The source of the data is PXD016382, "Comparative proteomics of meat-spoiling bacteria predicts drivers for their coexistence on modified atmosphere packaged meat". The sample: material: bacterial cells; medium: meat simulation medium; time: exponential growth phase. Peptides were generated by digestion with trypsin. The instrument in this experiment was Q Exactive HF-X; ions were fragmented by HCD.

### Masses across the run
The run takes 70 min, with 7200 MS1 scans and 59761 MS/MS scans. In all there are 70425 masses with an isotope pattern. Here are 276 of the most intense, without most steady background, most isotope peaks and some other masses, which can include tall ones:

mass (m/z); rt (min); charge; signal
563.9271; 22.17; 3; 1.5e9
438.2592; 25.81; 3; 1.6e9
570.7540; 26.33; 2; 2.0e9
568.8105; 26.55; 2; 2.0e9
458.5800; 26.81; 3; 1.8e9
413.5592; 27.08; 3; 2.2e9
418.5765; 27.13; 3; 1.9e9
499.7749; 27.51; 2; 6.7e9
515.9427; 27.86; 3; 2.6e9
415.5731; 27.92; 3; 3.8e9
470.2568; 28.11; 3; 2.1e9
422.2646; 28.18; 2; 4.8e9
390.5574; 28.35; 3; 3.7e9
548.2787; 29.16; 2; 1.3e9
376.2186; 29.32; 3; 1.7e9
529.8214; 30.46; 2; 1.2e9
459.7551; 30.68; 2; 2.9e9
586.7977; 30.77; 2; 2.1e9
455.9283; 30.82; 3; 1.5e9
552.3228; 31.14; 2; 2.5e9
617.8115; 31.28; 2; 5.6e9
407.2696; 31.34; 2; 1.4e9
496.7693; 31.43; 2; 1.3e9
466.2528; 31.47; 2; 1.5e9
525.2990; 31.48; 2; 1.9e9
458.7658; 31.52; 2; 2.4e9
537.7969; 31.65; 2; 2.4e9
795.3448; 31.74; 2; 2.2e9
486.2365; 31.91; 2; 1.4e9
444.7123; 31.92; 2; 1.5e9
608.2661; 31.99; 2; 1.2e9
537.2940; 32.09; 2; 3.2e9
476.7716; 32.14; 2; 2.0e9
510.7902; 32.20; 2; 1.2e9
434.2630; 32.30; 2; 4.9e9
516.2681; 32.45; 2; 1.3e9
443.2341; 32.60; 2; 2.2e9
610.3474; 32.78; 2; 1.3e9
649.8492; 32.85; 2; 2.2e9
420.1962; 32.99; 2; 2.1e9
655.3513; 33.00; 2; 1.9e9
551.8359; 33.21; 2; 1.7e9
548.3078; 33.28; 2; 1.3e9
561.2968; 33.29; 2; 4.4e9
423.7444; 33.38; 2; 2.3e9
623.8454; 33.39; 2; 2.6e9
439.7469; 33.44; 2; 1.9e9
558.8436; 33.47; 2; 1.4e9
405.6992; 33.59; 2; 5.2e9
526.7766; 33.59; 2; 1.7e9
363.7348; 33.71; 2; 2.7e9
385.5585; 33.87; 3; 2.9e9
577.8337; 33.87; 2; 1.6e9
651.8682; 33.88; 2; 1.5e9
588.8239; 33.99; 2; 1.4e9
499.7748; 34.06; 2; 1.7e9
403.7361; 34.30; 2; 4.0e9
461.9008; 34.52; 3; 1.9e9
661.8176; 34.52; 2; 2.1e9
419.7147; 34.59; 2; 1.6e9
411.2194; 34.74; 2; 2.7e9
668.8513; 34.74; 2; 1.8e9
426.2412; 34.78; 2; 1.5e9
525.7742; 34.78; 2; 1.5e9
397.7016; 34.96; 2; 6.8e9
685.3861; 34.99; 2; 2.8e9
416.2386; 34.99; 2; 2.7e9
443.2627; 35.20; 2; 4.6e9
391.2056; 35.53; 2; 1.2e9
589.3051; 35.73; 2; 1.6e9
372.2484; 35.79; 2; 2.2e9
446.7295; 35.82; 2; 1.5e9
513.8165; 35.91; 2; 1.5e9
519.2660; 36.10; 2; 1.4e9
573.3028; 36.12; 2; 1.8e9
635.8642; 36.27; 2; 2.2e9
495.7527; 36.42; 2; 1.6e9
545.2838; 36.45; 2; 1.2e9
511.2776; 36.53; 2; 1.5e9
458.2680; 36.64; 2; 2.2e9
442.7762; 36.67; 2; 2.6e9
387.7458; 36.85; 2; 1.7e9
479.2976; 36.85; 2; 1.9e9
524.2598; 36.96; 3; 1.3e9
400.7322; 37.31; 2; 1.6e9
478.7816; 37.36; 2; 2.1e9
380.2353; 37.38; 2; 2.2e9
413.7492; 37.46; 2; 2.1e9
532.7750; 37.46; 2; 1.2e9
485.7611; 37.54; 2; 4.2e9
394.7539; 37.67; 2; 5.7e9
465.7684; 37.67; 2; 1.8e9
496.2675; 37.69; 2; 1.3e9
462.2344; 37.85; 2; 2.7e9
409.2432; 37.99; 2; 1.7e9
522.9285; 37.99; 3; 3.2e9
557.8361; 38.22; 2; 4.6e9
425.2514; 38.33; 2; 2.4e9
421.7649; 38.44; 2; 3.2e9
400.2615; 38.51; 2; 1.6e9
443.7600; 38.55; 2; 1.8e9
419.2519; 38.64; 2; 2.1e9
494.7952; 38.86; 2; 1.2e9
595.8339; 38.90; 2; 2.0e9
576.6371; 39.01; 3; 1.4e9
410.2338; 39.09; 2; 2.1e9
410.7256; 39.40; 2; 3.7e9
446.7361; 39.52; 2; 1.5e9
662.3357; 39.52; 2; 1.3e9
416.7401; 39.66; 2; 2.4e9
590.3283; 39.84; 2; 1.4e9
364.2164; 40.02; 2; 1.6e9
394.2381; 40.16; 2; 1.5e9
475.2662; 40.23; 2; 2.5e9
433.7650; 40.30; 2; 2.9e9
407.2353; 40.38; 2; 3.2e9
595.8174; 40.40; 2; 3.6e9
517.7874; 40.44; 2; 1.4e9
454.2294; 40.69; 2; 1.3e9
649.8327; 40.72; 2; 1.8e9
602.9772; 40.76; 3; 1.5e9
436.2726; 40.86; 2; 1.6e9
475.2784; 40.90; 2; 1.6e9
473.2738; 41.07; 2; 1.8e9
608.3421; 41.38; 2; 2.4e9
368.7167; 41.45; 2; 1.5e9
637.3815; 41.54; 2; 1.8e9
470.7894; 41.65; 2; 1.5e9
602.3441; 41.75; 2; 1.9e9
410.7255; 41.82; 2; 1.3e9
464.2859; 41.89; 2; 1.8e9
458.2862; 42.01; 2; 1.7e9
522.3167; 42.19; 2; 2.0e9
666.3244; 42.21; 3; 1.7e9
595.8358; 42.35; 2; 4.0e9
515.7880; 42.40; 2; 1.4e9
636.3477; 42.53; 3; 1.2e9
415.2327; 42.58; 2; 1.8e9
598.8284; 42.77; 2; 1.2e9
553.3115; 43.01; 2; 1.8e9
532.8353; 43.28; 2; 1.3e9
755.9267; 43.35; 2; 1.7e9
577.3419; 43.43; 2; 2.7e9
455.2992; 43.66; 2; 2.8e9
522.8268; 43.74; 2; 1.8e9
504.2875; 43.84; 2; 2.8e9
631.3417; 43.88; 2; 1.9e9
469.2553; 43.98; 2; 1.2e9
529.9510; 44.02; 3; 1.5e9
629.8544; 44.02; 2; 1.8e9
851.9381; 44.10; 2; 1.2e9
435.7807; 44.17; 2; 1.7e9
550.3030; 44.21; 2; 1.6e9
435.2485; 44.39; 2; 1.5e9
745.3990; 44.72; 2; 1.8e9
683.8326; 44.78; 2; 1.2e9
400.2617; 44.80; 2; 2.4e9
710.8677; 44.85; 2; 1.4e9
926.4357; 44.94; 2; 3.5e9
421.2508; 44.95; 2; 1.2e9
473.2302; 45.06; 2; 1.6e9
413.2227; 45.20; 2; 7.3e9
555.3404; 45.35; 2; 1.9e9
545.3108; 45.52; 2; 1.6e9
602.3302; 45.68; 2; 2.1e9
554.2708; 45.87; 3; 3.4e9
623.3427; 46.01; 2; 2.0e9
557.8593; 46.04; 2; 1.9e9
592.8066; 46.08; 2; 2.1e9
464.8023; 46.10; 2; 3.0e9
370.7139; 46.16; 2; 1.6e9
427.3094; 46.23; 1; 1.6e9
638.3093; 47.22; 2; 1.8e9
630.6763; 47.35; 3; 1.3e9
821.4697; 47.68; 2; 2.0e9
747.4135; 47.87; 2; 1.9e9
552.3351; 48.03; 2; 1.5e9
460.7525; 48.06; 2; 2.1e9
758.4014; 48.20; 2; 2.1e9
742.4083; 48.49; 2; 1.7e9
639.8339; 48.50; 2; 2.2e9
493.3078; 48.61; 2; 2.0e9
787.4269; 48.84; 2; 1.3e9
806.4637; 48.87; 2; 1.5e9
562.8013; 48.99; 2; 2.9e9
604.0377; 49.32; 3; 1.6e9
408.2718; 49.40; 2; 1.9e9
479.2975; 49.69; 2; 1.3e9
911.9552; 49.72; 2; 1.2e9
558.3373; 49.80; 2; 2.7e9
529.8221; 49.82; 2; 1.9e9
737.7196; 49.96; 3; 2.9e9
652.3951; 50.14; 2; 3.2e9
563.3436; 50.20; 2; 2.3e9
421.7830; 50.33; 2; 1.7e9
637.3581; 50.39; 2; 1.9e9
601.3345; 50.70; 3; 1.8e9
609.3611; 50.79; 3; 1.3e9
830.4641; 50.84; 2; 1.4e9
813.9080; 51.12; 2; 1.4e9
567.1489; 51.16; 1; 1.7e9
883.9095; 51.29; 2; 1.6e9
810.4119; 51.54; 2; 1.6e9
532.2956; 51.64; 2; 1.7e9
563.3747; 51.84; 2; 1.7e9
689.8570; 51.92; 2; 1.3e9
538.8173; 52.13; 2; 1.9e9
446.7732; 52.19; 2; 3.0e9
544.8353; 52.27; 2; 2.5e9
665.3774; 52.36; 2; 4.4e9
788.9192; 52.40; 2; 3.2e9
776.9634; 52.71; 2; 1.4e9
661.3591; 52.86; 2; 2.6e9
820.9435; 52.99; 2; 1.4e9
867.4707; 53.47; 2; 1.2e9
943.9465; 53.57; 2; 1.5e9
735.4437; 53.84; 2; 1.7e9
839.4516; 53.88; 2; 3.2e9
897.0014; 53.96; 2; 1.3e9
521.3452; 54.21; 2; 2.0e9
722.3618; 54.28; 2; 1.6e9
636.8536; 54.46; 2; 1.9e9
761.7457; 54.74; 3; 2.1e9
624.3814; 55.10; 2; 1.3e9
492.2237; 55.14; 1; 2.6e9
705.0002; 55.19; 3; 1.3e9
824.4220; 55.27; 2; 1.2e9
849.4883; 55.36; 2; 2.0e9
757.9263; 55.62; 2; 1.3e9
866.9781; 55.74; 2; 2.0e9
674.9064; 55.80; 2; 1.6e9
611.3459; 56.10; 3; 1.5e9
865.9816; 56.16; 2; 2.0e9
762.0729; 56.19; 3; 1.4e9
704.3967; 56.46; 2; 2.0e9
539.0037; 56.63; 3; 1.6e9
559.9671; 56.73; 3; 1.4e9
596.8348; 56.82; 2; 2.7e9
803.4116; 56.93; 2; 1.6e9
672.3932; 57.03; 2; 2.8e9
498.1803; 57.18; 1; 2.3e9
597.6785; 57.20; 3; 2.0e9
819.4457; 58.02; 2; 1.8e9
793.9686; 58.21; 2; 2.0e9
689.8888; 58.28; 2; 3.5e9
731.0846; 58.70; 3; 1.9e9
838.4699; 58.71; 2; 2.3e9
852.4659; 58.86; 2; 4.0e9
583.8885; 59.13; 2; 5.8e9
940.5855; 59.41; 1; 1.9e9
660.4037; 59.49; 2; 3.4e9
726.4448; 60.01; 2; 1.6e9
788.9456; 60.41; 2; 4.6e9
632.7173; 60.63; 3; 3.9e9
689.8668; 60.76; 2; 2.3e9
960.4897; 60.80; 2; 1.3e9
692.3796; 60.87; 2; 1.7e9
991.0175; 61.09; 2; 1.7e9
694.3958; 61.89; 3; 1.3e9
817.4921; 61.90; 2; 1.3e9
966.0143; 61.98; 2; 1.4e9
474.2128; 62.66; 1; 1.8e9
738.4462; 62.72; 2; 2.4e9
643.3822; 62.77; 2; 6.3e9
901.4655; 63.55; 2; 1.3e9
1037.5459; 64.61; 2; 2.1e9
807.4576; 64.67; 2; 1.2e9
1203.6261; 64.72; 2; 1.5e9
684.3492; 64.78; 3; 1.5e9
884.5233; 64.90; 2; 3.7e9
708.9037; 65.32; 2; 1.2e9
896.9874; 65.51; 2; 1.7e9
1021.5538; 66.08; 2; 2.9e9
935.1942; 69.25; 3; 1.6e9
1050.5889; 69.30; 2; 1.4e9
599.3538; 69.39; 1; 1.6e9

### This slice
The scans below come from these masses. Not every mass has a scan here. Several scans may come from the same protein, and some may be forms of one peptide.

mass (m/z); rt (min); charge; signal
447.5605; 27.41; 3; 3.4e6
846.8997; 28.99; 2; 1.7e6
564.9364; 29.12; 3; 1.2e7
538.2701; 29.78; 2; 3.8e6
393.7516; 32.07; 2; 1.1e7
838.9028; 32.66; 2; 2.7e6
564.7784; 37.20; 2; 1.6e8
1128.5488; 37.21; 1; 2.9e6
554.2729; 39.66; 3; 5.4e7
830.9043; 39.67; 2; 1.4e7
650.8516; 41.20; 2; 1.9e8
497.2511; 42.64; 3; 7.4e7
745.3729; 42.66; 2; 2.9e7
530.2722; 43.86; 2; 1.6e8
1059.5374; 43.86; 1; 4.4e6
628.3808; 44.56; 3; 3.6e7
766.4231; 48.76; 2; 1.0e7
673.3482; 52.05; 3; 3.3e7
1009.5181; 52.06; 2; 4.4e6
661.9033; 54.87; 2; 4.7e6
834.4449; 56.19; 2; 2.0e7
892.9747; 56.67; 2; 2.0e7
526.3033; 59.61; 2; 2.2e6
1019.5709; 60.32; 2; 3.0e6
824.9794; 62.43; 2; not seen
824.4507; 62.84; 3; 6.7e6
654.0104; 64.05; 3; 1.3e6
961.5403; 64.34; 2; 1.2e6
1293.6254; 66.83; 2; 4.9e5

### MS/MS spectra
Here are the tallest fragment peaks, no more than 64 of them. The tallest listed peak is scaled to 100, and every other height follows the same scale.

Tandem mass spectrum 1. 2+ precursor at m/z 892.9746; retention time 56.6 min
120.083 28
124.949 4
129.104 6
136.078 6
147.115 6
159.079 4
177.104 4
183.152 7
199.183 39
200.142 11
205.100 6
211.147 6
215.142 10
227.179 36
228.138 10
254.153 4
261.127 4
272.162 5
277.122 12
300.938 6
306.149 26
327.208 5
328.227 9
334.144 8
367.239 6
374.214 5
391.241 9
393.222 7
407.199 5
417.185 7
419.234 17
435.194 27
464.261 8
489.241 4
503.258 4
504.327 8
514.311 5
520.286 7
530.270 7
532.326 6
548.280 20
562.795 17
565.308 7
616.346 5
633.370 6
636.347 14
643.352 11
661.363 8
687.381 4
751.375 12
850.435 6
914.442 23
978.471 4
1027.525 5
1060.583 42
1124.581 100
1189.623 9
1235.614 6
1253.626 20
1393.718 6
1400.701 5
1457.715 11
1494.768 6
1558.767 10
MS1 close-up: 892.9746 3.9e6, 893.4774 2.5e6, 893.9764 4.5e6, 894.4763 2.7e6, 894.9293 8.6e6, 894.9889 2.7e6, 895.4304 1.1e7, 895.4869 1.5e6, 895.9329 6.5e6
Proposed sequence: ILTGFEPIYDATAM(ox)VK, confident, 99%
Protein: Glutamyl-tRNA(Gln) amidotransferase subunit A (gatA, A0A1D2L951)
Peak identities: 147.12 [y1], 393.22 [y3], 464.26 [y4], 565.31 [y5], 636.35 [y6], 751.38 [y7], 914.44 [y8], 1027.53 [y9], 1124.58 [y10], 562.80 [y10^2], 1253.63 [y11], 1400.70 [y12], 1457.72 [y13], 1558.77 [y14], 227.18 [b2], 328.23 [b3], 532.33 [b5], 661.36 [b6], 129.10 [y1-18], 548.28 [y5-17], 687.38 [y7-64], 1060.58 [y10-64], 1189.62 [y11-64], 1235.61 [y11-18], 1393.72 [y13-64], 1494.77 [y14-64], 367.24 [b4-18], 514.31 [b5-18], 643.35 [b6-18], 199.18 [a2], 504.33 [a5], 633.37 [a6], 159.08 [internal-TG], 177.10 [internal-GF-28], 183.15 [internal-PI-28], 205.10 [internal-GF], 211.15 [internal-PI], 215.14 [internal-LT], 254.15 [internal-LTG-18], 272.16 [internal-LTG], 277.12 [internal-FE], 306.15 [internal-TGF], 334.14 [internal-GFE], 374.21 [internal-PIY], 419.23 [internal-LTGF], 435.19 [internal-TGFE], 489.24 [internal-PIYD], 503.26 [internal-EPIY], 120.08 [Imm-F], 136.08 [Imm-Y]

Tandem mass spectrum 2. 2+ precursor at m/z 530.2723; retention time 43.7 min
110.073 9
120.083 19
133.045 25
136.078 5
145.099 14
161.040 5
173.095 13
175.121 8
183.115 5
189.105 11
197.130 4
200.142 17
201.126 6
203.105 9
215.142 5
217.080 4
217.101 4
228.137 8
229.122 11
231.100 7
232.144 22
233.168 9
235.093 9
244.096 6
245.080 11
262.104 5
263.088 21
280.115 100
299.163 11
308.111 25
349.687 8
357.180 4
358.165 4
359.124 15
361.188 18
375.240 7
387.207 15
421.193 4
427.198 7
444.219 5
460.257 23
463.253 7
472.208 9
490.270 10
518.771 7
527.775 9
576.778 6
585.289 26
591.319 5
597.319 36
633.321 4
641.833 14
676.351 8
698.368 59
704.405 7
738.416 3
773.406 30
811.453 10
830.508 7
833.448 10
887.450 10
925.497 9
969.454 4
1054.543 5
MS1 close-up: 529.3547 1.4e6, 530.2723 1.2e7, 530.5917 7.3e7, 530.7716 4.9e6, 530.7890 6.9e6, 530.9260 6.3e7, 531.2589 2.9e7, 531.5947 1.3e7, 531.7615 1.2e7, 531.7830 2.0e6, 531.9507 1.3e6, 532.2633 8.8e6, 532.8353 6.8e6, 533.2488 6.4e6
Proposed sequence: TANPWDLSR, fairly confident, 90%
Protein: Glutamyl-tRNA(Gln) amidotransferase subunit A (gatA, A0A1D2L951)
Peak identities: 175.12 [y1], 375.24 [y3], 490.27 [y4], 676.35 [y5], 773.41 [y6], 387.21 [y6^2], 887.45 [y7], 173.10 [b2], 145.10 [a2]
Probably co-isolated: C(cam)FIDENITHVEGR, charge 3, m/z 530.59; its peaks: 232.14 [y2], 308.11 [b2], 361.19 [y3], 421.19 [b3], 460.26 [y4], 597.32 [y5], 698.37 [y6], 811.45 [y7], 925.50 [y8], 1054.54 [y9]

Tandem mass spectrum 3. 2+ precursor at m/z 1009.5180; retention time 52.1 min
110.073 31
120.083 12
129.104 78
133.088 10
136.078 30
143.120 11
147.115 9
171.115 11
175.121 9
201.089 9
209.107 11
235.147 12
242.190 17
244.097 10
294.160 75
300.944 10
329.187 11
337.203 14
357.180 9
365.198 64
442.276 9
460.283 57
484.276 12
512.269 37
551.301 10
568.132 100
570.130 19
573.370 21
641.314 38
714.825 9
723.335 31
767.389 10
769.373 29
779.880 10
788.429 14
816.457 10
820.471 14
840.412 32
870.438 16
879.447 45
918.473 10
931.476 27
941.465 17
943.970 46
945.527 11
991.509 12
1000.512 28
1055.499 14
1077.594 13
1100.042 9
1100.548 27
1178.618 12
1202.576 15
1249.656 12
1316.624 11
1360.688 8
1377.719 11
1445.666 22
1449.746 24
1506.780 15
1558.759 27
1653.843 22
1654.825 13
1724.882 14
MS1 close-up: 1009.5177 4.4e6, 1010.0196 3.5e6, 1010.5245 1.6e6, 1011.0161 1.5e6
Proposed sequence: VGHAFEQATNFNELKAEL, confident, 99%
Protein: Glutamyl-tRNA(Gln) amidotransferase subunit A (gatA, A0A1D2L951)
Peak identities: 460.28 [y4], 573.37 [y5], 816.46 [y7], 1178.62 [y10], 1249.66 [y11], 1377.72 [y12], 1506.78 [y13], 1653.84 [y14], 1724.88 [y15], 931.48 [y16^2], 294.16 [b3], 365.20 [b4], 512.27 [b5], 641.31 [b6], 769.37 [b7], 840.41 [b8], 941.47 [b9], 1055.50 [b10], 1202.58 [b11], 1316.62 [b12], 1445.67 [b13], 723.34 [b13^2], 1558.76 [b14], 779.88 [b14^2], 879.45 [b16^2], 943.97 [b17^2], 442.28 [y4-18], 945.53 [y8-18], 1360.69 [y12-17], 714.83 [b13-17^2], 870.44 [b16-18^2], 129.10 [a2], 337.20 [a4], 484.28 [a5], 1000.51 [precursor-18^2], 201.09 [internal-AE], 209.11 [internal-HA], 242.19 [internal-LK], 244.10 [internal-NE], 329.19 [internal-KAE], 357.18 [internal-NEL], 110.07 [Imm-H], 120.08 [Imm-F]

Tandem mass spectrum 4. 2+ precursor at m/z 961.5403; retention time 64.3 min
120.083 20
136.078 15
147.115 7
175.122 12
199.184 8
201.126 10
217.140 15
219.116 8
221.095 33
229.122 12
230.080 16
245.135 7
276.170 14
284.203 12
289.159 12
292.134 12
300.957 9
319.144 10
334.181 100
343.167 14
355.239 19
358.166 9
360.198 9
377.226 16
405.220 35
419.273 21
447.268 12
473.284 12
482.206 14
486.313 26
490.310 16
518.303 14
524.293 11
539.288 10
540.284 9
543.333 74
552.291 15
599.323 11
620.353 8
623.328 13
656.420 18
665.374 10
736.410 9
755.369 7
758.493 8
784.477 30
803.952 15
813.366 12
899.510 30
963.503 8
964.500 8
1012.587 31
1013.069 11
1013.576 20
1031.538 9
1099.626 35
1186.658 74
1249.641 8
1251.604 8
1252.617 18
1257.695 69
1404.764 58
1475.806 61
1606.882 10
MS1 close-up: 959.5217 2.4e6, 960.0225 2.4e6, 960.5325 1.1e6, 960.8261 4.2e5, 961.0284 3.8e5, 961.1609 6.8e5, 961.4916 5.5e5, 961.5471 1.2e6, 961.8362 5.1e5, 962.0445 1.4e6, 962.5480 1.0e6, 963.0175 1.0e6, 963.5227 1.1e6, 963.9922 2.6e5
Proposed sequence: YGLIAFASSLDQIGPITR, confident, 99%
Protein: Glutamyl-tRNA(Gln) amidotransferase subunit A (gatA, A0A1D2L951)
Peak identities: 175.12 [y1], 276.17 [y2], 486.31 [y4], 543.33 [y5], 656.42 [y6], 784.48 [y7], 899.51 [y8], 1012.59 [y9], 1099.63 [y10], 1186.66 [y11], 1257.70 [y12], 1404.76 [y13], 1475.81 [y14], 221.10 [b2], 334.18 [b3], 447.27 [b4], 518.30 [b5], 665.37 [b6], 736.41 [b7], 620.35 [y12-18^2], 419.27 [a4], 490.31 [a5], 201.13 [internal-SL], 219.12 [internal-AF], 229.12 [internal-LD], 284.20 [internal-GLI], 355.24 [internal-GLIA], 120.08 [Imm-F], 136.08 [Imm-Y]

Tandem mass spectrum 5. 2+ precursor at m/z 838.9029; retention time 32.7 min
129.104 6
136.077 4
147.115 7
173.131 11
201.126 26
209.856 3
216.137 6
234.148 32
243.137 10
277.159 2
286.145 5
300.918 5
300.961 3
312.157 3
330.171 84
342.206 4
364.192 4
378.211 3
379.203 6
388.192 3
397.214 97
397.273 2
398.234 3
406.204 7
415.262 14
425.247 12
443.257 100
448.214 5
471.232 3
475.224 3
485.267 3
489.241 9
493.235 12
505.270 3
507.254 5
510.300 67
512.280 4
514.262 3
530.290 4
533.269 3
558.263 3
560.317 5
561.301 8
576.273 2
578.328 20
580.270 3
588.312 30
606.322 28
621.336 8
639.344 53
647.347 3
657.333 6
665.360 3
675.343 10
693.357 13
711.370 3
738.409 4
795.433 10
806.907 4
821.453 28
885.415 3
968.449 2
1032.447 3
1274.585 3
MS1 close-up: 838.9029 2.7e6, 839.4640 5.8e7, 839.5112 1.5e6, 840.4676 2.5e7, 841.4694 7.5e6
Proposed sequence: TTTVEIM(ox)DQQAMHR, fairly confident, 90%
Protein: Bifunctional protein PyrR (pyrR, A0A1D2KVV7)
Peak identities: 514.26 [y4], 885.42 [y7], 1032.45 [y8], 1274.59 [y10], 286.15 [b3-18]

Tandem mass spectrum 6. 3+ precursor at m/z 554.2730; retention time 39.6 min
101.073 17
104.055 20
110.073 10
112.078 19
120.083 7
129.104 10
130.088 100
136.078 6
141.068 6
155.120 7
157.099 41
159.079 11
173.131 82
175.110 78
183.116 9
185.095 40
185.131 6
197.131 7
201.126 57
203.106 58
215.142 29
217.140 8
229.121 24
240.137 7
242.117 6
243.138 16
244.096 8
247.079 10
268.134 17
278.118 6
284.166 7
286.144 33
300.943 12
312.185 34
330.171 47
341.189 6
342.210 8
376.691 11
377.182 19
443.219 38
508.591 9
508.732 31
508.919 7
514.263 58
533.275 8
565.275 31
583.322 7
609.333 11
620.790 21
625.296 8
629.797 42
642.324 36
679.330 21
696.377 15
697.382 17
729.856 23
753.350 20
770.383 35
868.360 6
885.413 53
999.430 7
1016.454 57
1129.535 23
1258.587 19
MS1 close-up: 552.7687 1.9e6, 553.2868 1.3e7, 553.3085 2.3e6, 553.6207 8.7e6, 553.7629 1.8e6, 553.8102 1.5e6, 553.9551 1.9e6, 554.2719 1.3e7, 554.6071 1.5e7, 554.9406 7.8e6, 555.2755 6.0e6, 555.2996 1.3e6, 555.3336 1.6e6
Relative to scan 5, the neutral mass is about 15.99 Da lighter. The peaks in common include that scan's y4 and y7. Moved by the same mass: scan 5's y8 to 1016.45, y10 to 1258.59.
Proposed sequence: TTTVEIMDQQAMHR, confident, 99%
Protein: Bifunctional protein PyrR (pyrR, A0A1D2KVV7)
Peak identities: 312.19 [y2], 514.26 [y4], 642.32 [y5], 770.38 [y6], 885.41 [y7], 1016.45 [y8], 508.73 [y8^2], 1129.54 [y9], 565.28 [y9^2], 1258.59 [y10], 629.80 [y10^2], 679.33 [y11^2], 729.86 [y12^2], 203.11 [b2], 625.30 [y5-17], 753.35 [y6-17], 377.18 [y6-17^2], 999.43 [y8-17], 620.79 [y10-18^2], 185.10 [b2-18], 286.14 [b3-18], 175.11 [a2], 173.13 [internal-TV-28], 183.12 [internal-TV-18], 201.13 [internal-TV], 215.14 [internal-EI-28], 229.12 [internal-VE], 243.14 [internal-EI], 244.10 [internal-DQ], 247.08 [internal-MD], 330.17 [internal-TVE], 342.21 [internal-VEI], 101.07 [Imm-Q], 104.06 [Imm-M], 110.07 [Imm-H]

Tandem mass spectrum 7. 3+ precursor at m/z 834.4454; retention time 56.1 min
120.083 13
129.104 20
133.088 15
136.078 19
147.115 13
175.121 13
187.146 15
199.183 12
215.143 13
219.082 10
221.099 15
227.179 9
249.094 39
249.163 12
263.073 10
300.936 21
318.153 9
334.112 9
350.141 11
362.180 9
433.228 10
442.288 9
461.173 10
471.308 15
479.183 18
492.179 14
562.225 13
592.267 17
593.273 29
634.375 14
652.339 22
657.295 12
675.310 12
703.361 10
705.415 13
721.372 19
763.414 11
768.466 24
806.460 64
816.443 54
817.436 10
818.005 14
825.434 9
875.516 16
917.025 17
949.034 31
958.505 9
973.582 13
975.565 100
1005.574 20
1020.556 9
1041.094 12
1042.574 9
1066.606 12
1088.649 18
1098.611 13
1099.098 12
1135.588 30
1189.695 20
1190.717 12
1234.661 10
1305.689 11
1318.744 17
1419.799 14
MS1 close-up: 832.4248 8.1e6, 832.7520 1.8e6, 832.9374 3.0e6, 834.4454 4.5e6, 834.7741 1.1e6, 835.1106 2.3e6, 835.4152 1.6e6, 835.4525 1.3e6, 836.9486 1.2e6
Proposed sequence: SAM(ox)DAIM(ox)DVGRPAQIQLAVLVDR, fairly confident, 90%
Protein: Bifunctional protein PyrR (pyrR, A0A1D2KVV7)
Peak identities: 175.12 [y1], 768.47 [y14^2], 818.01 [y15^2], 875.52 [y16^2], 949.03 [y17^2], 1005.57 [y18^2], 1041.09 [y19^2], 1098.61 [y20^2], 492.18 [b5], 973.58 [y18-64^2], 1066.61 [y20-64^2]
Probably co-isolated: M(ox)TTETLPLIFEQTK, charge 2, m/z 834.45; its peaks: 147.12 [y1], 249.09 [b2], 350.14 [b3], 652.34 [y5], 975.57 [y8], 1088.65 [y9], 1189.70 [y10], 1318.74 [y11], 1419.80 [y12]

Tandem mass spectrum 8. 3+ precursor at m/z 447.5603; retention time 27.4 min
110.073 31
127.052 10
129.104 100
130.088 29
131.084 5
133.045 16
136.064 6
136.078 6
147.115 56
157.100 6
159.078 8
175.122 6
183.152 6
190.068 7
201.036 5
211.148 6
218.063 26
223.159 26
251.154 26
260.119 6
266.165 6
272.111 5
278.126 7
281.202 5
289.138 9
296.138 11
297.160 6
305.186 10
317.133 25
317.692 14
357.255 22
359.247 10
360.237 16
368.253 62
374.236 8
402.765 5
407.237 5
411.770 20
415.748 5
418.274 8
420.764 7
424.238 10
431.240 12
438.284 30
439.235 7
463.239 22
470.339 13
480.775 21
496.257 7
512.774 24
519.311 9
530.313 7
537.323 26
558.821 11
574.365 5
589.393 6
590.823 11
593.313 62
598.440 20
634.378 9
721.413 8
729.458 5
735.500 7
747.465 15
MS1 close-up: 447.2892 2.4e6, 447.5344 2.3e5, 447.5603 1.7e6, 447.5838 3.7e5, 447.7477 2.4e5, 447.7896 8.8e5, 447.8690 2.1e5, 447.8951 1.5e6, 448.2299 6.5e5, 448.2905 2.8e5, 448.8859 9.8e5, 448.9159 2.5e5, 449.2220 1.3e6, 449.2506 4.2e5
Proposed sequence: C(cam)GVVGM(ox)KPTYGR, confident, 99%
Protein: Glutamyl-tRNA(Gln) amidotransferase subunit A (gatA, A0A1D2L951)
Peak identities: 175.12 [y1], 496.26 [y4], 593.31 [y5], 297.16 [y5^2], 721.41 [y6], 463.24 [y8^2], 512.77 [y9^2], 590.82 [y11^2], 218.06 [b2], 317.13 [b3], 431.24 [y8-64^2], 480.78 [y9-64^2], 558.82 [y11-64^2], 133.05 [a1], 190.07 [a2], 289.14 [a3], 136.08 [Imm-Y]

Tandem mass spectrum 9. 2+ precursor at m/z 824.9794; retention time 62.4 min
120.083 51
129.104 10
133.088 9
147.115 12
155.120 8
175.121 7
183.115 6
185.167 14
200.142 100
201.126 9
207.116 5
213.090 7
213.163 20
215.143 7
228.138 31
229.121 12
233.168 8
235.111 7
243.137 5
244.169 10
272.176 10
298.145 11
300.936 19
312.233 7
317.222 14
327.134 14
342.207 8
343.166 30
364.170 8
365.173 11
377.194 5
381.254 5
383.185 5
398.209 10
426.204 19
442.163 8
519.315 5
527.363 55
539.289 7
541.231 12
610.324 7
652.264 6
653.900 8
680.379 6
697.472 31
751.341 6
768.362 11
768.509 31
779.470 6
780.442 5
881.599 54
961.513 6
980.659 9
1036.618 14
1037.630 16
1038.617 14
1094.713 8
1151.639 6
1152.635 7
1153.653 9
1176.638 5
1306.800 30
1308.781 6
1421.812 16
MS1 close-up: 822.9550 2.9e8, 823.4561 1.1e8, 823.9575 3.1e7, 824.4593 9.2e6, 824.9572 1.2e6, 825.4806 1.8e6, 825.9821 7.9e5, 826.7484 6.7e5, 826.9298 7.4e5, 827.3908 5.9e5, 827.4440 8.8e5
Proposed sequence: (cam)-GIDPDNVLAGLPIGIK, tentative, 50%
Protein: Glutamyl-tRNA(Gln) amidotransferase subunit A (gatA, A0A1D2L951), if the peptide is right
Peak identities: 147.12 [y1], 317.22 [y3], 527.36 [y5], 697.47 [y7], 768.51 [y8], 881.60 [y9], 980.66 [y10], 1094.71 [y11], 1306.80 [y13], 653.90 [y13^2], 1421.81 [y14], 228.14 [b2], 343.17 [b3], 768.36 [b7], 129.10 [y1-18], 652.26 [b6-17], 751.34 [b7-17], 200.14 [a2], 185.17 [internal-VL-28], 201.13 [internal-ID-28], 213.09 [internal-DP], 213.16 [internal-VL], 229.12 [internal-ID], 327.13 [internal-PDN], 381.25 [internal-GLPI], 426.20 [internal-PDNV], 442.16 [internal-DPDN], 539.29 [internal-PDNVL], 610.32 [internal-PDNVLA]

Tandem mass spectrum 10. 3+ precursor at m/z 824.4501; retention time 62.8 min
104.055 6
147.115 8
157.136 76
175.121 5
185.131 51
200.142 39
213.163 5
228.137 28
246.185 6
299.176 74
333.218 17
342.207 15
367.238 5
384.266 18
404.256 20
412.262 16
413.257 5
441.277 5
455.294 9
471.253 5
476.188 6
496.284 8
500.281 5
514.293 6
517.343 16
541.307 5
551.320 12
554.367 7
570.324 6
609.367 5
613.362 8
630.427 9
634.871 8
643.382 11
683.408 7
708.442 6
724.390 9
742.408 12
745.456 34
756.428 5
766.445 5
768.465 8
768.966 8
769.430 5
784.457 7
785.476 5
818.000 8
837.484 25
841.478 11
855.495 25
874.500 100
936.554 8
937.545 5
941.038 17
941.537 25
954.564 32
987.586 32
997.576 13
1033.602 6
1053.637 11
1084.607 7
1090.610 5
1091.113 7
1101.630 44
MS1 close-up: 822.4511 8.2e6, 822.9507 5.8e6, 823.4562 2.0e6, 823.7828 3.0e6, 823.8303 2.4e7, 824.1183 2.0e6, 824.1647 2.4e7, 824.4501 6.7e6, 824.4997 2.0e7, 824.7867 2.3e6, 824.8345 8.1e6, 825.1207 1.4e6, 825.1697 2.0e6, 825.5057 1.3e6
Proposed sequence: SAMDAIMDVGRPAQIQLAVLVDR selected as M+2, leaning, 80%
Protein: Bifunctional protein PyrR (pyrR, A0A1D2KVV7), if the peptide is right
Peak identities: 175.12 [y1], 768.47 [y14^2], 818.00 [y15^2], 941.04 [y17^2], 997.58 [y18^2], 1090.61 [y20^2], 476.19 [b5], 104.06 [Imm-M], 768.97 [y14^2 iso1], 941.54 [y17^2 iso1], 1091.11 [y20^2 iso1]

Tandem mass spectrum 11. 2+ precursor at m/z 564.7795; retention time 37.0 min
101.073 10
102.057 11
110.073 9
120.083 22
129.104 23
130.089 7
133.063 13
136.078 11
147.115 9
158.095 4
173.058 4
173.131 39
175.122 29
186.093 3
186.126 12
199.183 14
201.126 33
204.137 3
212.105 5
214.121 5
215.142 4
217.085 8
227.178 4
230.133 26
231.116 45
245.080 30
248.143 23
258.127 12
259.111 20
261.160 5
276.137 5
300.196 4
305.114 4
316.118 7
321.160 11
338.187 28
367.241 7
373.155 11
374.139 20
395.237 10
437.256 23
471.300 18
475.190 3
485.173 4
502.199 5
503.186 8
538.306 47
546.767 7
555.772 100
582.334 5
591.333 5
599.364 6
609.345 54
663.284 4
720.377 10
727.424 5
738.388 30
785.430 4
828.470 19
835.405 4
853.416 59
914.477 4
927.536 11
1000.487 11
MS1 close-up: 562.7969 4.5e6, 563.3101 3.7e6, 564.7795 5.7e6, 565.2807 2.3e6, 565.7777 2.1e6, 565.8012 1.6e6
Proposed sequence: QFDEATVYR, confident, 99%
Protein: Glutamyl-tRNA(Gln) amidotransferase subunit A (gatA, A0A1D2L951)
Peak identities: 175.12 [y1], 338.19 [y2], 437.26 [y3], 538.31 [y4], 609.35 [y5], 738.39 [y6], 853.42 [y7], 1000.49 [y8], 276.14 [b2], 158.10 [y1-17], 321.16 [y2-17], 591.33 [y5-18], 720.38 [y6-18], 835.41 [y7-18], 258.13 [b2-18], 259.11 [b2-17], 373.16 [b3-18], 374.14 [b3-17], 502.20 [b4-18], 503.19 [b4-17], 101.07 [a1], 248.14 [a2], 555.77 [precursor-18^2], 173.13 [internal-TV-28], 201.13 [internal-TV], 217.09 [internal-DE-28], 245.08 [internal-DE], 316.12 [internal-DEA], 102.06 [Imm-E], 120.08 [Imm-F], 136.08 [Imm-Y]

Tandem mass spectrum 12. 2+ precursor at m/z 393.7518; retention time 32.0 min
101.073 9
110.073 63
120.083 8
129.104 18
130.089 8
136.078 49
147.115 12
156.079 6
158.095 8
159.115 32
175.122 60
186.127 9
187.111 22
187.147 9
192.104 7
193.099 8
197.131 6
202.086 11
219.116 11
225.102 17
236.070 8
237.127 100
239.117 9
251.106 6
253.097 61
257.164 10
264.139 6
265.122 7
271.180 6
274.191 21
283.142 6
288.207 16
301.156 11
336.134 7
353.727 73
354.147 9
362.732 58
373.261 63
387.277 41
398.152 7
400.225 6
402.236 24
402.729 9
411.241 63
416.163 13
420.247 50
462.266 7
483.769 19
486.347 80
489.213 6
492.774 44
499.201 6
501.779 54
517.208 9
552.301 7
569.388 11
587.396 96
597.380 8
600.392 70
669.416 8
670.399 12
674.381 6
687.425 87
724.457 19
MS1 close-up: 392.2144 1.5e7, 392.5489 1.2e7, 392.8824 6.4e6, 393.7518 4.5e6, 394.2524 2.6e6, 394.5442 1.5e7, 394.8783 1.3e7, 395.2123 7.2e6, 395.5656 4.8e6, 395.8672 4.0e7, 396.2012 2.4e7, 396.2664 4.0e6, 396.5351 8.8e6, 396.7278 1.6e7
Proposed sequence: VSNVVIR, confident, 99%
Protein: CBS domain-containing protein (ykuL, A0A1D2M086)
Peak identities: 175.12 [y1], 288.21 [y2], 387.28 [y3], 486.35 [y4], 600.39 [y5], 687.43 [y6], 187.11 [b2], 301.16 [b3], 400.23 [b4], 158.10 [y1-17], 271.18 [y2-17], 669.42 [y6-18], 670.40 [y6-17], 283.14 [b3-18], 159.12 [a2]

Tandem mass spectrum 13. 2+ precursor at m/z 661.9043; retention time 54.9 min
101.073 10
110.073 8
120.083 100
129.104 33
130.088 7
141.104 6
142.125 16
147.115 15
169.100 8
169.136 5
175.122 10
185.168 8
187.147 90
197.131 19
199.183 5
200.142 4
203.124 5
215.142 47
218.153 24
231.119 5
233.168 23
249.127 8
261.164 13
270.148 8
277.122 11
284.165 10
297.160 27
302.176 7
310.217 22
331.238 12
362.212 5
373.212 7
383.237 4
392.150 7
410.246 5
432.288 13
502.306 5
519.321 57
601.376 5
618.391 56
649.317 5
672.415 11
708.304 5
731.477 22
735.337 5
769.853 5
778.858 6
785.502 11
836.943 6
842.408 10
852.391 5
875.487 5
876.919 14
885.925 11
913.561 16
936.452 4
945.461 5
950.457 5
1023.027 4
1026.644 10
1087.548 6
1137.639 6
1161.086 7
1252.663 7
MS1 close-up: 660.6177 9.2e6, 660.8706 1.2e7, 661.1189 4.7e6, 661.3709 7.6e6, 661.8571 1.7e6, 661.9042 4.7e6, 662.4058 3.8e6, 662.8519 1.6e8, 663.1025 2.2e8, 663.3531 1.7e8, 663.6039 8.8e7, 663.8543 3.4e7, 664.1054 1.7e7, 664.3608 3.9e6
Proposed sequence: PAQIQLAVLVDR, fairly confident, 90%
Protein: Bifunctional protein PyrR (pyrR, A0A1D2KVV7)
Peak identities: 175.12 [y1], 502.31 [y4], 601.38 [y5], 672.42 [y6], 785.50 [y7], 913.56 [y8], 1026.64 [y9], 169.10 [b2], 297.16 [b3], 410.25 [b4], 141.10 [a2], 101.07 [Imm-Q]

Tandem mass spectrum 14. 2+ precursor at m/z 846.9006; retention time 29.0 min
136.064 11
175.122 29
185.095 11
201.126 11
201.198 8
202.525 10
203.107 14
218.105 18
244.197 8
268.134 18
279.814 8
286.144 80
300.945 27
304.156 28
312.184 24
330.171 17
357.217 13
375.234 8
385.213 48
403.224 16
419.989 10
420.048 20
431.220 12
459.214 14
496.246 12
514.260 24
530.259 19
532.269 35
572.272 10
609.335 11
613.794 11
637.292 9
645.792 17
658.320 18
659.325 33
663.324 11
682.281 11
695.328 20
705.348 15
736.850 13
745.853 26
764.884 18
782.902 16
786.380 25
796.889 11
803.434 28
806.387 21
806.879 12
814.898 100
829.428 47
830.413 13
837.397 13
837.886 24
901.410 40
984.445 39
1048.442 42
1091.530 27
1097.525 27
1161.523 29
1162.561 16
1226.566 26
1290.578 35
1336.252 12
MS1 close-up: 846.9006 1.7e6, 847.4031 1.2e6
Relative to scan 5, the neutral mass is about 16.00 Da heavier. Moved by the same mass: that scan's y4 to 530.26, y7 to 901.41, y8 to 1048.44, y10 to 1290.58.
Proposed sequence: TTTVEIM(ox)DQQAM(ox)HR, confident, 99%
Protein: Bifunctional protein PyrR (pyrR, A0A1D2KVV7)
Peak identities: 175.12 [y1], 312.18 [y2], 530.26 [y4], 658.32 [y5], 786.38 [y6], 901.41 [y7], 1048.44 [y8], 1161.52 [y9], 1290.58 [y10], 645.79 [y10^2], 695.33 [y11^2], 745.85 [y12^2], 203.11 [b2], 304.16 [b3], 403.22 [b4], 532.27 [b5], 984.45 [y8-64], 613.79 [y10-64^2], 663.32 [y11-64^2], 736.85 [y12-18^2], 185.10 [b2-18], 286.14 [b3-18], 385.21 [b4-18], 514.26 [b5-18], 814.90 [precursor-64^2], 201.13 [internal-TV], 330.17 [internal-TVE], 431.22 [internal-TTVE]

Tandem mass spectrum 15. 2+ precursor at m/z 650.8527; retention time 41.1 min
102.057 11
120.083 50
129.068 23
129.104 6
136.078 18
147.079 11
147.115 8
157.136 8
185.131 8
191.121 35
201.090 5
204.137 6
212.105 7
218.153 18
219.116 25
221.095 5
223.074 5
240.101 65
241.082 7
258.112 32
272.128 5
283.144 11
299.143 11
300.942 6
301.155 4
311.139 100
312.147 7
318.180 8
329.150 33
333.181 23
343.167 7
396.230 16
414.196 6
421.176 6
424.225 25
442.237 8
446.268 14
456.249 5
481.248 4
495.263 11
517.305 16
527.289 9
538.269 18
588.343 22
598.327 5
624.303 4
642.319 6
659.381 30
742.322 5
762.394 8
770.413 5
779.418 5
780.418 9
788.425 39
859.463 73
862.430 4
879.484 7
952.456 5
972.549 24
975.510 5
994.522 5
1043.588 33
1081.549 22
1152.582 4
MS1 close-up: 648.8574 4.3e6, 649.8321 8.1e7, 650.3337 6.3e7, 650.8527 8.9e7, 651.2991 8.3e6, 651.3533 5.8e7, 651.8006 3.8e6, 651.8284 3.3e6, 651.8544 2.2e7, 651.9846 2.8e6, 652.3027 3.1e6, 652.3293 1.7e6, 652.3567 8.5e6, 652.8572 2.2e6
Proposed sequence: EQALAEAAAIDAK, confident, 99%
Protein: Glutamyl-tRNA(Gln) amidotransferase subunit A (gatA, A0A1D2L951)
Peak identities: 147.12 [y1], 218.15 [y2], 333.18 [y3], 446.27 [y4], 517.31 [y5], 588.34 [y6], 659.38 [y7], 788.43 [y8], 859.46 [y9], 972.55 [y10], 1043.59 [y11], 258.11 [b2], 329.15 [b3], 442.24 [b4], 642.32 [b6], 129.10 [y1-18], 770.41 [y8-18], 240.10 [b2-18], 241.08 [b2-17], 311.14 [b3-18], 424.23 [b4-18], 495.26 [b5-18], 624.30 [b6-18], 102.06 [a1], 301.16 [a3], 157.14 [internal-AL-28], 185.13 [internal-AL], 201.09 [internal-AE], 272.13 [internal-AEA], 343.17 [internal-AEAA]
Probably co-isolated: FASDVQLGYNGK, charge 2, m/z 649.83; its peaks: 204.14 [y2], 219.12 [b2], 318.18 [y3], 421.18 [b4], 481.25 [y4], 538.27 [y5], 779.42 [y7]

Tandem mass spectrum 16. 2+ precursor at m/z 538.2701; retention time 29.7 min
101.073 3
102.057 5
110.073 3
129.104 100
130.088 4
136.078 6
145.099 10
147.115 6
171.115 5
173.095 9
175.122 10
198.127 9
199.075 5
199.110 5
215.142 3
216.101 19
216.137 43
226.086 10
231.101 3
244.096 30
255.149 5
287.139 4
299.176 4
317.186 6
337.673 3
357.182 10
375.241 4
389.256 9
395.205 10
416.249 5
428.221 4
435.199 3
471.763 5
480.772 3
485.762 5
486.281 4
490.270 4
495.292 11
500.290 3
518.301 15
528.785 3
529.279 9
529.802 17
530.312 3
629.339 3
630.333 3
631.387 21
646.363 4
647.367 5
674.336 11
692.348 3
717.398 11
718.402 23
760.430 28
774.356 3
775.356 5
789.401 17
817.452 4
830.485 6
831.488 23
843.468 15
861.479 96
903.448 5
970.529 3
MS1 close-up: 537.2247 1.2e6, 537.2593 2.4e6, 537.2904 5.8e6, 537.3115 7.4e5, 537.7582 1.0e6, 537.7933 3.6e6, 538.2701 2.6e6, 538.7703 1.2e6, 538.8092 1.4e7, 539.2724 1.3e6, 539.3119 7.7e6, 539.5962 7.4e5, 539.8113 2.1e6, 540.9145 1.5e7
Proposed sequence: TANPW(ox)DLSR, tentative, 40%
Protein: Glutamyl-tRNA(Gln) amidotransferase subunit A (gatA, A0A1D2L951), if the peptide is right
Peak identities: 175.12 [y1], 375.24 [y3], 490.27 [y4], 692.35 [y5], 789.40 [y6], 395.21 [y6^2], 903.45 [y7], 173.10 [b2], 287.14 [b3], 674.34 [y5-18], 337.67 [y5-18^2], 145.10 [a2]

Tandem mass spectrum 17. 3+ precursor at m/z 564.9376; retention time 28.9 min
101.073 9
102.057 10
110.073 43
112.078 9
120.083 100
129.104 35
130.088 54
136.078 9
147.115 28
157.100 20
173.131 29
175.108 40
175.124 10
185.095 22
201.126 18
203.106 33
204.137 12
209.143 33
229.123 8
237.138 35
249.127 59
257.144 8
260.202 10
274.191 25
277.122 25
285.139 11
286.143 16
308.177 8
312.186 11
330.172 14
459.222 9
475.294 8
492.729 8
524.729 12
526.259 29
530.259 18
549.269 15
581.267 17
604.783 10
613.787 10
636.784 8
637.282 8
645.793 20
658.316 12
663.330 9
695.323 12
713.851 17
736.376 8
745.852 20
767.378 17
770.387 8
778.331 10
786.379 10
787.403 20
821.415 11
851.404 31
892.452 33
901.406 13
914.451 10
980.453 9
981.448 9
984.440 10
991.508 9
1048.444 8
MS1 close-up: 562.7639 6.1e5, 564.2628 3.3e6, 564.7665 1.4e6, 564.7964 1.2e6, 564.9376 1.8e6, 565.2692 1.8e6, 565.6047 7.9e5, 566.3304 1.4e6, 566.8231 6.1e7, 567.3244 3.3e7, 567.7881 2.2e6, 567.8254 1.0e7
The same neutral mass as scan 14, at another charge and at about the same time. Shared peaks include that scan's y4, y5, y6, y7, y8, y10^2, y11^2 and y12^2.
Proposed sequence: TTTVEIM(ox)DQQAM(ox)HR, confident, 99%
Protein: Bifunctional protein PyrR (pyrR, A0A1D2KVV7)
Peak identities: 175.12 [y1], 312.19 [y2], 459.22 [y3], 530.26 [y4], 658.32 [y5], 786.38 [y6], 901.41 [y7], 1048.44 [y8], 524.73 [y8^2], 581.27 [y9^2], 645.79 [y10^2], 695.32 [y11^2], 745.85 [y12^2], 203.11 [b2], 984.44 [y8-64], 492.73 [y8-64^2], 549.27 [y9-64^2], 613.79 [y10-64^2], 636.78 [y10-18^2], 637.28 [y10-17^2], 663.33 [y11-64^2], 713.85 [y12-64^2], 185.10 [b2-18], 286.14 [b3-18], 175.11 [a2], 330.17 [internal-TVE], 101.07 [Imm-Q], 102.06 [Imm-E], 110.07 [Imm-H]

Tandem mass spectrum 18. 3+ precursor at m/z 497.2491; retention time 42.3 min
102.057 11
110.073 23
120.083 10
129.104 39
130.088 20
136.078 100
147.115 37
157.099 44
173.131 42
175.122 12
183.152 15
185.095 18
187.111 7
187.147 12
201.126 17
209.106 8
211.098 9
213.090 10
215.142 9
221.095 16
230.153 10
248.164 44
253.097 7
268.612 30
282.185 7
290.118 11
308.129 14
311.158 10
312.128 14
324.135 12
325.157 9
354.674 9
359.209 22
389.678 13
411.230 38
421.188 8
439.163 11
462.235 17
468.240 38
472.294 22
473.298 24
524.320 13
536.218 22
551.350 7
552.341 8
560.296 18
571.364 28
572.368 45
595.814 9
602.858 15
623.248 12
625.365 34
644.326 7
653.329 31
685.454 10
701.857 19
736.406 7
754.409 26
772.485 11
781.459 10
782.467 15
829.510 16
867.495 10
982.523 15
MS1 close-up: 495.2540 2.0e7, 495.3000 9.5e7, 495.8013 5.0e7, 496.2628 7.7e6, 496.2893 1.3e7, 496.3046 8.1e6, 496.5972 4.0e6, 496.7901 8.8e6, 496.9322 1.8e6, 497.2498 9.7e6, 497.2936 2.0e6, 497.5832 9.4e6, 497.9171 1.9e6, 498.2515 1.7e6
Proposed sequence: SPDAHDLETLYTK, confident, 99%
Protein: Glutamyl-tRNA(Gln) amidotransferase subunit A (gatA, A0A1D2L951)
Peak identities: 147.12 [y1], 248.16 [y2], 411.23 [y3], 524.32 [y4], 625.37 [y5], 754.41 [y6], 867.50 [y7], 982.52 [y8], 560.30 [y9^2], 595.81 [y10^2], 653.33 [y11^2], 701.86 [y12^2], 468.24 [y12^3], 185.10 [b2], 623.25 [b6], 312.13 [b6^2], 129.10 [y1-18], 130.09 [y1-17], 230.15 [y2-18], 644.33 [y11-18^2], 157.10 [a2], 187.15 [internal-TL-28], 209.11 [internal-AH], 213.09 [internal-PD], 215.14 [internal-TL], 253.10 [internal-HD], 324.14 [internal-DAH], 421.19 [internal-PDAH], 439.16 [internal-DAHD], 536.22 [internal-PDAHD], 102.06 [Imm-E], 110.07 [Imm-H], 136.08 [Imm-Y]
Probably co-isolated: YGSIVLPSR, charge 2, m/z 496.29; its peaks: 175.12 [y1], 221.10 [b2], 308.13 [b3], 359.21 [y3], 472.29 [y4], 571.36 [y5]

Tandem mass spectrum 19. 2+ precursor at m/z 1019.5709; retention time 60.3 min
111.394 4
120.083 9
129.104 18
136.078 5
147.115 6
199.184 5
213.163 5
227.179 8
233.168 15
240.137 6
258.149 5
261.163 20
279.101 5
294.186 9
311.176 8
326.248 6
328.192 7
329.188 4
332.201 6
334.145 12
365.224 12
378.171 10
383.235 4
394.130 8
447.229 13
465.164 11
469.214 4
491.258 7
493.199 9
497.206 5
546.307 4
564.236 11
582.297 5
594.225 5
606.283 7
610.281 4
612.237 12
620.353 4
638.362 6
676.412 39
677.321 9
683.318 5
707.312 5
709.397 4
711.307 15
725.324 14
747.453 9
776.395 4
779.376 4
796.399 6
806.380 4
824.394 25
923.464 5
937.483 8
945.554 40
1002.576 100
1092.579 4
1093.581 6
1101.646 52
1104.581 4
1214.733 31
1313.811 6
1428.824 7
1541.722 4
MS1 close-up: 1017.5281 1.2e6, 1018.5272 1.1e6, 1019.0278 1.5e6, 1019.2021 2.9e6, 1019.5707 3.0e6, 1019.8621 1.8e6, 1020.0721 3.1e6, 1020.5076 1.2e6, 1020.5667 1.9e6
Proposed sequence: IFADYDVIVGPTAPTIAFK, fairly confident, 90%
Protein: Glutamyl-tRNA(Gln) amidotransferase subunit A (gatA, A0A1D2L951)
Peak identities: 147.12 [y1], 294.19 [y2], 365.22 [y3], 676.41 [y6], 747.45 [y7], 945.55 [y9], 1002.58 [y10], 1101.65 [y11], 1214.73 [y12], 1313.81 [y13], 1428.82 [y14], 261.16 [b2], 332.20 [b3], 447.23 [b4], 725.32 [b6], 824.39 [b7], 937.48 [b8], 1093.58 [b10], 129.10 [y1-18], 707.31 [b6-18], 806.38 [b7-18], 233.17 [a2], 796.40 [a7], 213.16 [internal-VI], 279.10 [internal-DY], 328.19 [internal-DVI], 334.15 [internal-FAD], 378.17 [internal-YDV], 383.24 [internal-APTI], 394.13 [internal-DYD], 465.16 [internal-ADYD], 491.26 [internal-YDVI], 493.20 [internal-DYDV], 497.21 [internal-FADY], 120.08 [Imm-F], 136.08 [Imm-Y]

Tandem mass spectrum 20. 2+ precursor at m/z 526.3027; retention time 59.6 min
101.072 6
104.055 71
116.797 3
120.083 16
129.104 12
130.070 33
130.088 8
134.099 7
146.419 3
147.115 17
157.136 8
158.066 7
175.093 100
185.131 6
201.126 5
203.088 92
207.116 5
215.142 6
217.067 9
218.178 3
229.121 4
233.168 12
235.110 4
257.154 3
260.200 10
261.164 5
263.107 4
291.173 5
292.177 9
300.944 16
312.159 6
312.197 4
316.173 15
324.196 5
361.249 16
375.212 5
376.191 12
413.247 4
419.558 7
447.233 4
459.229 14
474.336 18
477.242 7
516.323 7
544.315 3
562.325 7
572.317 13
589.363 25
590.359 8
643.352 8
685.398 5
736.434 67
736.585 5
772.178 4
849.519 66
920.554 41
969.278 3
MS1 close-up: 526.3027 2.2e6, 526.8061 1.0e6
Proposed sequence: MALFDLTIK, confident, 99%
Protein: Glutamyl-tRNA(Gln) amidotransferase subunit A (gatA, A0A1D2L951)
Peak identities: 147.12 [y1], 260.20 [y2], 361.25 [y3], 474.34 [y4], 589.36 [y5], 736.43 [y6], 849.52 [y7], 920.55 [y8], 203.09 [b2], 316.17 [b3], 129.10 [y1-18], 130.09 [y1-17], 175.09 [a2], 157.14 [internal-AL-28], 185.13 [internal-AL], 201.13 [internal-DL-28], 215.14 [internal-LT], 229.12 [internal-DL], 233.17 [internal-LF-28], 235.11 [internal-FD-28], 261.16 [internal-LF], 263.11 [internal-FD], 376.19 [internal-LFD], 447.23 [internal-ALFD], 477.24 [internal-FDLT], 104.06 [Imm-M], 120.08 [Imm-F]

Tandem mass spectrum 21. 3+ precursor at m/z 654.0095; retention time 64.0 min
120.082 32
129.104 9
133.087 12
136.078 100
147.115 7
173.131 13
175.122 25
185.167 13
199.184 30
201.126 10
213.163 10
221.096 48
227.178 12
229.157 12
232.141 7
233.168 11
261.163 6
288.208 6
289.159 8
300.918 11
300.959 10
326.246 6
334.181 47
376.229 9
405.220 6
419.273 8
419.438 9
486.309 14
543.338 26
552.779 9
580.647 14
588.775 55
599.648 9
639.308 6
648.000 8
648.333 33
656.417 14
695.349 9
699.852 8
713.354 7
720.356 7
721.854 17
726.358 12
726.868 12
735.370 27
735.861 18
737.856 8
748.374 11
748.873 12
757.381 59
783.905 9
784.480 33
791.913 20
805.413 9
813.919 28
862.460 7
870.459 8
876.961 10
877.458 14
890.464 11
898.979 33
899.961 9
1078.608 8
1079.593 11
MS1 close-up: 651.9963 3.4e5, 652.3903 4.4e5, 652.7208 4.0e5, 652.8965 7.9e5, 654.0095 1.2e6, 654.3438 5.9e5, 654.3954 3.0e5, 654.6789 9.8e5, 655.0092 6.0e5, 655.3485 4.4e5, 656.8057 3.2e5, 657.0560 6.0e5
Against scan 4, this peptide measures about 37.94 Da heavier. Recurring here: that scan's b2, b3, y1, y4, y5, y6 and y7.
Proposed sequence: YGLIAFASSLDQIGPITR, carrying a calcium ion in place of two protons (+37.947 Da) at an undetermined site, fairly confident, 90%
Protein: Glutamyl-tRNA(Gln) amidotransferase subunit A (gatA, A0A1D2L951)
Peak identities: 175.12 [y1], 486.31 [y4], 543.34 [y5], 656.42 [y6], 784.48 [y7], 721.85 [y13^2], 757.38 [y14^2], 813.92 [y15^2], 870.46 [y16^2], 580.65 [y16^3], 898.98 [y17^2], 221.10 [b2], 334.18 [b3], 713.35 [y13-17^2], 748.37 [y14-18^2], 748.87 [y14-17^2], 805.41 [y15-17^2], 890.46 [y17-17^2], 648.00 [precursor-18^3], 648.33 [precursor-17^3], 173.13 [internal-SL-28], 199.18 [internal-LI-28], 201.13 [internal-SL], 227.18 [internal-LI], 120.08 [Imm-F], 136.08 [Imm-Y]

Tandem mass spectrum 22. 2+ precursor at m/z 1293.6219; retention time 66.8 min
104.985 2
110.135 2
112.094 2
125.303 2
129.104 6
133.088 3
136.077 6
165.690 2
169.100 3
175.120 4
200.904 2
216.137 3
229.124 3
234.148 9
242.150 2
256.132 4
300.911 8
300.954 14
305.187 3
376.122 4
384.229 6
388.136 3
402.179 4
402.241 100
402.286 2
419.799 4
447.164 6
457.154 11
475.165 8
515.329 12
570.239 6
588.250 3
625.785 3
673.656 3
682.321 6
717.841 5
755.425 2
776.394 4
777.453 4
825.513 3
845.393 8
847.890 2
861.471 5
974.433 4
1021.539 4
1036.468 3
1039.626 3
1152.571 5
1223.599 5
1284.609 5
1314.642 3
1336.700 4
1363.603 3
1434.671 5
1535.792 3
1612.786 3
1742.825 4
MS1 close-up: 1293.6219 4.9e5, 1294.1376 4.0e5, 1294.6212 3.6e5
Proposed sequence: (fo)-MNNSLKEEFELAMEDYVIPASK, leaning, 70% / MNNS(fo)LKEEFELAMEDYVIPASK, doubtful, 5%
Protein: CBS domain-containing protein (ykuL, A0A1D2M086), if the peptide is right
Peak identities, taking the likeliest candidate: 234.15 [y2], 305.19 [y3], 402.24 [y4], 515.33 [y5], 777.45 [y7], 1021.54 [y9], 1152.57 [y10], 1223.60 [y11], 1336.70 [y12], 1612.79 [y14], 388.14 [b3], 475.17 [b4], 588.25 [b5], 845.39 [b7], 974.43 [b8], 682.32 [b11^2], 1434.67 [b12], 717.84 [b12^2], 847.89 [b14^2], 1036.47 [b17^2], 129.10 [y1-18], 216.14 [y2-18], 384.23 [y4-18], 457.15 [b4-18], 570.24 [b5-18], 1284.61 [precursor-18^2], 169.10 [internal-PA], 256.13 [internal-PAS], 376.12 [internal-MED], 447.16 [internal-AMED], 136.08 [Imm-Y]

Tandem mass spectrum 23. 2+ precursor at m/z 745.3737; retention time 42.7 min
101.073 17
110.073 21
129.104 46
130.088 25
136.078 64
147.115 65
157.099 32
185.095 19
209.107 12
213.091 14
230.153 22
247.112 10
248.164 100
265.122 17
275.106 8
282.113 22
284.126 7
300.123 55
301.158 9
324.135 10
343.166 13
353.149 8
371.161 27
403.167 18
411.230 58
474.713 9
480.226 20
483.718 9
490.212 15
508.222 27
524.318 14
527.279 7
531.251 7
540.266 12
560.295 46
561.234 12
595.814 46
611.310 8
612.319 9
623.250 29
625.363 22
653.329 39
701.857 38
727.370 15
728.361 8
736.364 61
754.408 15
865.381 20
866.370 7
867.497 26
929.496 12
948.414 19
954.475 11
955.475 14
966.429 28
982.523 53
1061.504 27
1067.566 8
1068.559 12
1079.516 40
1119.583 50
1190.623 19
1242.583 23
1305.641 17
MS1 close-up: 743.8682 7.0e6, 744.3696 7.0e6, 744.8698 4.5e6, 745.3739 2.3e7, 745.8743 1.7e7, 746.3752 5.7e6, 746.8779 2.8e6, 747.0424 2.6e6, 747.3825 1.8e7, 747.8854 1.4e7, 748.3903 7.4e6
Same neutral mass as scan 18, in a different charge state and at about the same time. The peaks in common include that scan's y5, y6, y7, y8, y9^2, y10^2, y11^2 and y12^2.
Proposed sequence: SPDAHDLETLYTK, confident, 99%
Protein: Glutamyl-tRNA(Gln) amidotransferase subunit A (gatA, A0A1D2L951)
Peak identities: 147.12 [y1], 248.16 [y2], 411.23 [y3], 524.32 [y4], 625.36 [y5], 754.41 [y6], 867.50 [y7], 982.52 [y8], 1119.58 [y9], 560.30 [y9^2], 1190.62 [y10], 595.81 [y10^2], 1305.64 [y11], 653.33 [y11^2], 701.86 [y12^2], 185.10 [b2], 300.12 [b3], 371.16 [b4], 508.22 [b5], 623.25 [b6], 865.38 [b8], 966.43 [b9], 483.72 [b9^2], 1079.52 [b10], 540.27 [b10^2], 1242.58 [b11], 129.10 [y1-18], 130.09 [y1-17], 230.15 [y2-18], 282.11 [b3-18], 353.15 [b4-18], 490.21 [b5-18], 948.41 [b9-18], 474.71 [b9-18^2], 1061.50 [b10-18], 531.25 [b10-18^2], 157.10 [a2], 343.17 [a4], 480.23 [a5], 736.36 [precursor-18^2], 209.11 [internal-AH], 213.09 [internal-PD], 247.11 [internal-YT-18], 265.12 [internal-YT], 284.13 [internal-PDA], 324.14 [internal-DAH], 110.07 [Imm-H], 136.08 [Imm-Y]

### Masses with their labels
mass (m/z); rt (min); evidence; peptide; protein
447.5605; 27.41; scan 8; C(cam)GVVGM(ox)KPTYGR; gatA
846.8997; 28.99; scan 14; TTTVEIM(ox)DQQAM(ox)HR; pyrR
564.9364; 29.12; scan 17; TTTVEIM(ox)DQQAM(ox)HR; pyrR
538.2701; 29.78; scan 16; TANPW(ox)DLSR (only a guess); gatA, if the peptide is right
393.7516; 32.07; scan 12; VSNVVIR; ykuL
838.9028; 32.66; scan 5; TTTVEIM(ox)DQQAMHR; pyrR
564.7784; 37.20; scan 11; QFDEATVYR; gatA
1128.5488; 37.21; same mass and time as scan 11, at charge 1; QFDEATVYR; gatA
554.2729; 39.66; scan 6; TTTVEIMDQQAMHR; pyrR
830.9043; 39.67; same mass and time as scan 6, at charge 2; TTTVEIMDQQAMHR; pyrR
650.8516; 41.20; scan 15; EQALAEAAAIDAK; gatA
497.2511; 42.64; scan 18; SPDAHDLETLYTK; gatA
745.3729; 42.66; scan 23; SPDAHDLETLYTK; gatA
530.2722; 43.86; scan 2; TANPWDLSR; gatA
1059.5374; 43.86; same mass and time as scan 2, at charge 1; TANPWDLSR; gatA
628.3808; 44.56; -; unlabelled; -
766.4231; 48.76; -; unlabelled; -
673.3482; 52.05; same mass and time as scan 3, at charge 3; VGHAFEQATNFNELKAEL; gatA
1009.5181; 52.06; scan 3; VGHAFEQATNFNELKAEL; gatA
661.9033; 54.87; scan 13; PAQIQLAVLVDR; pyrR
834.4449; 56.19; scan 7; SAM(ox)DAIM(ox)DVGRPAQIQLAVLVDR; pyrR
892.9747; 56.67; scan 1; ILTGFEPIYDATAM(ox)VK; gatA
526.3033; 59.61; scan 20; MALFDLTIK; gatA
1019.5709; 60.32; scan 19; IFADYDVIVGPTAPTIAFK; gatA
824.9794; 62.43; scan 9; (cam)-GIDPDNVLAGLPIGIK (only a guess); gatA, if the peptide is right
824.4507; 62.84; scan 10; SAMDAIMDVGRPAQIQLAVLVDR selected as M+2 (uncertain); pyrR, if the peptide is right
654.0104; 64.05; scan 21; YGLIAFASSLDQIGPITR with a calcium ion in place of two protons (+37.947 Da) (unlocalised); gatA
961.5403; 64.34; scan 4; YGLIAFASSLDQIGPITR; gatA
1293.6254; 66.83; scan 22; (fo)-MNNSLKEEFELAMEDYVIPASK (uncertain); ykuL, if the peptide is right

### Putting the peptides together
- Scans 1, 2, 3, 4, 8, 11, 15, 18, 19, 20, 21 and 23: 10 peptides of Glutamyl-tRNA(Gln) amidotransferase subunit A (gatA, A0A1D2L951). These scans cover residues 1-9, 49-61, 93-108, 139-147, 184-195, 199-216, 331-343, 390-408 and 457-483 of its 483 residues. Scans 9 and 16 may belong here too.
- Scans 5, 6, 7, 13, 14 and 17: 3 peptides of Bifunctional protein PyrR (pyrR, A0A1D2KVV7). These scans cover residues 2-15 and 117-139 of its 184 residues. Scan 10 may belong here too.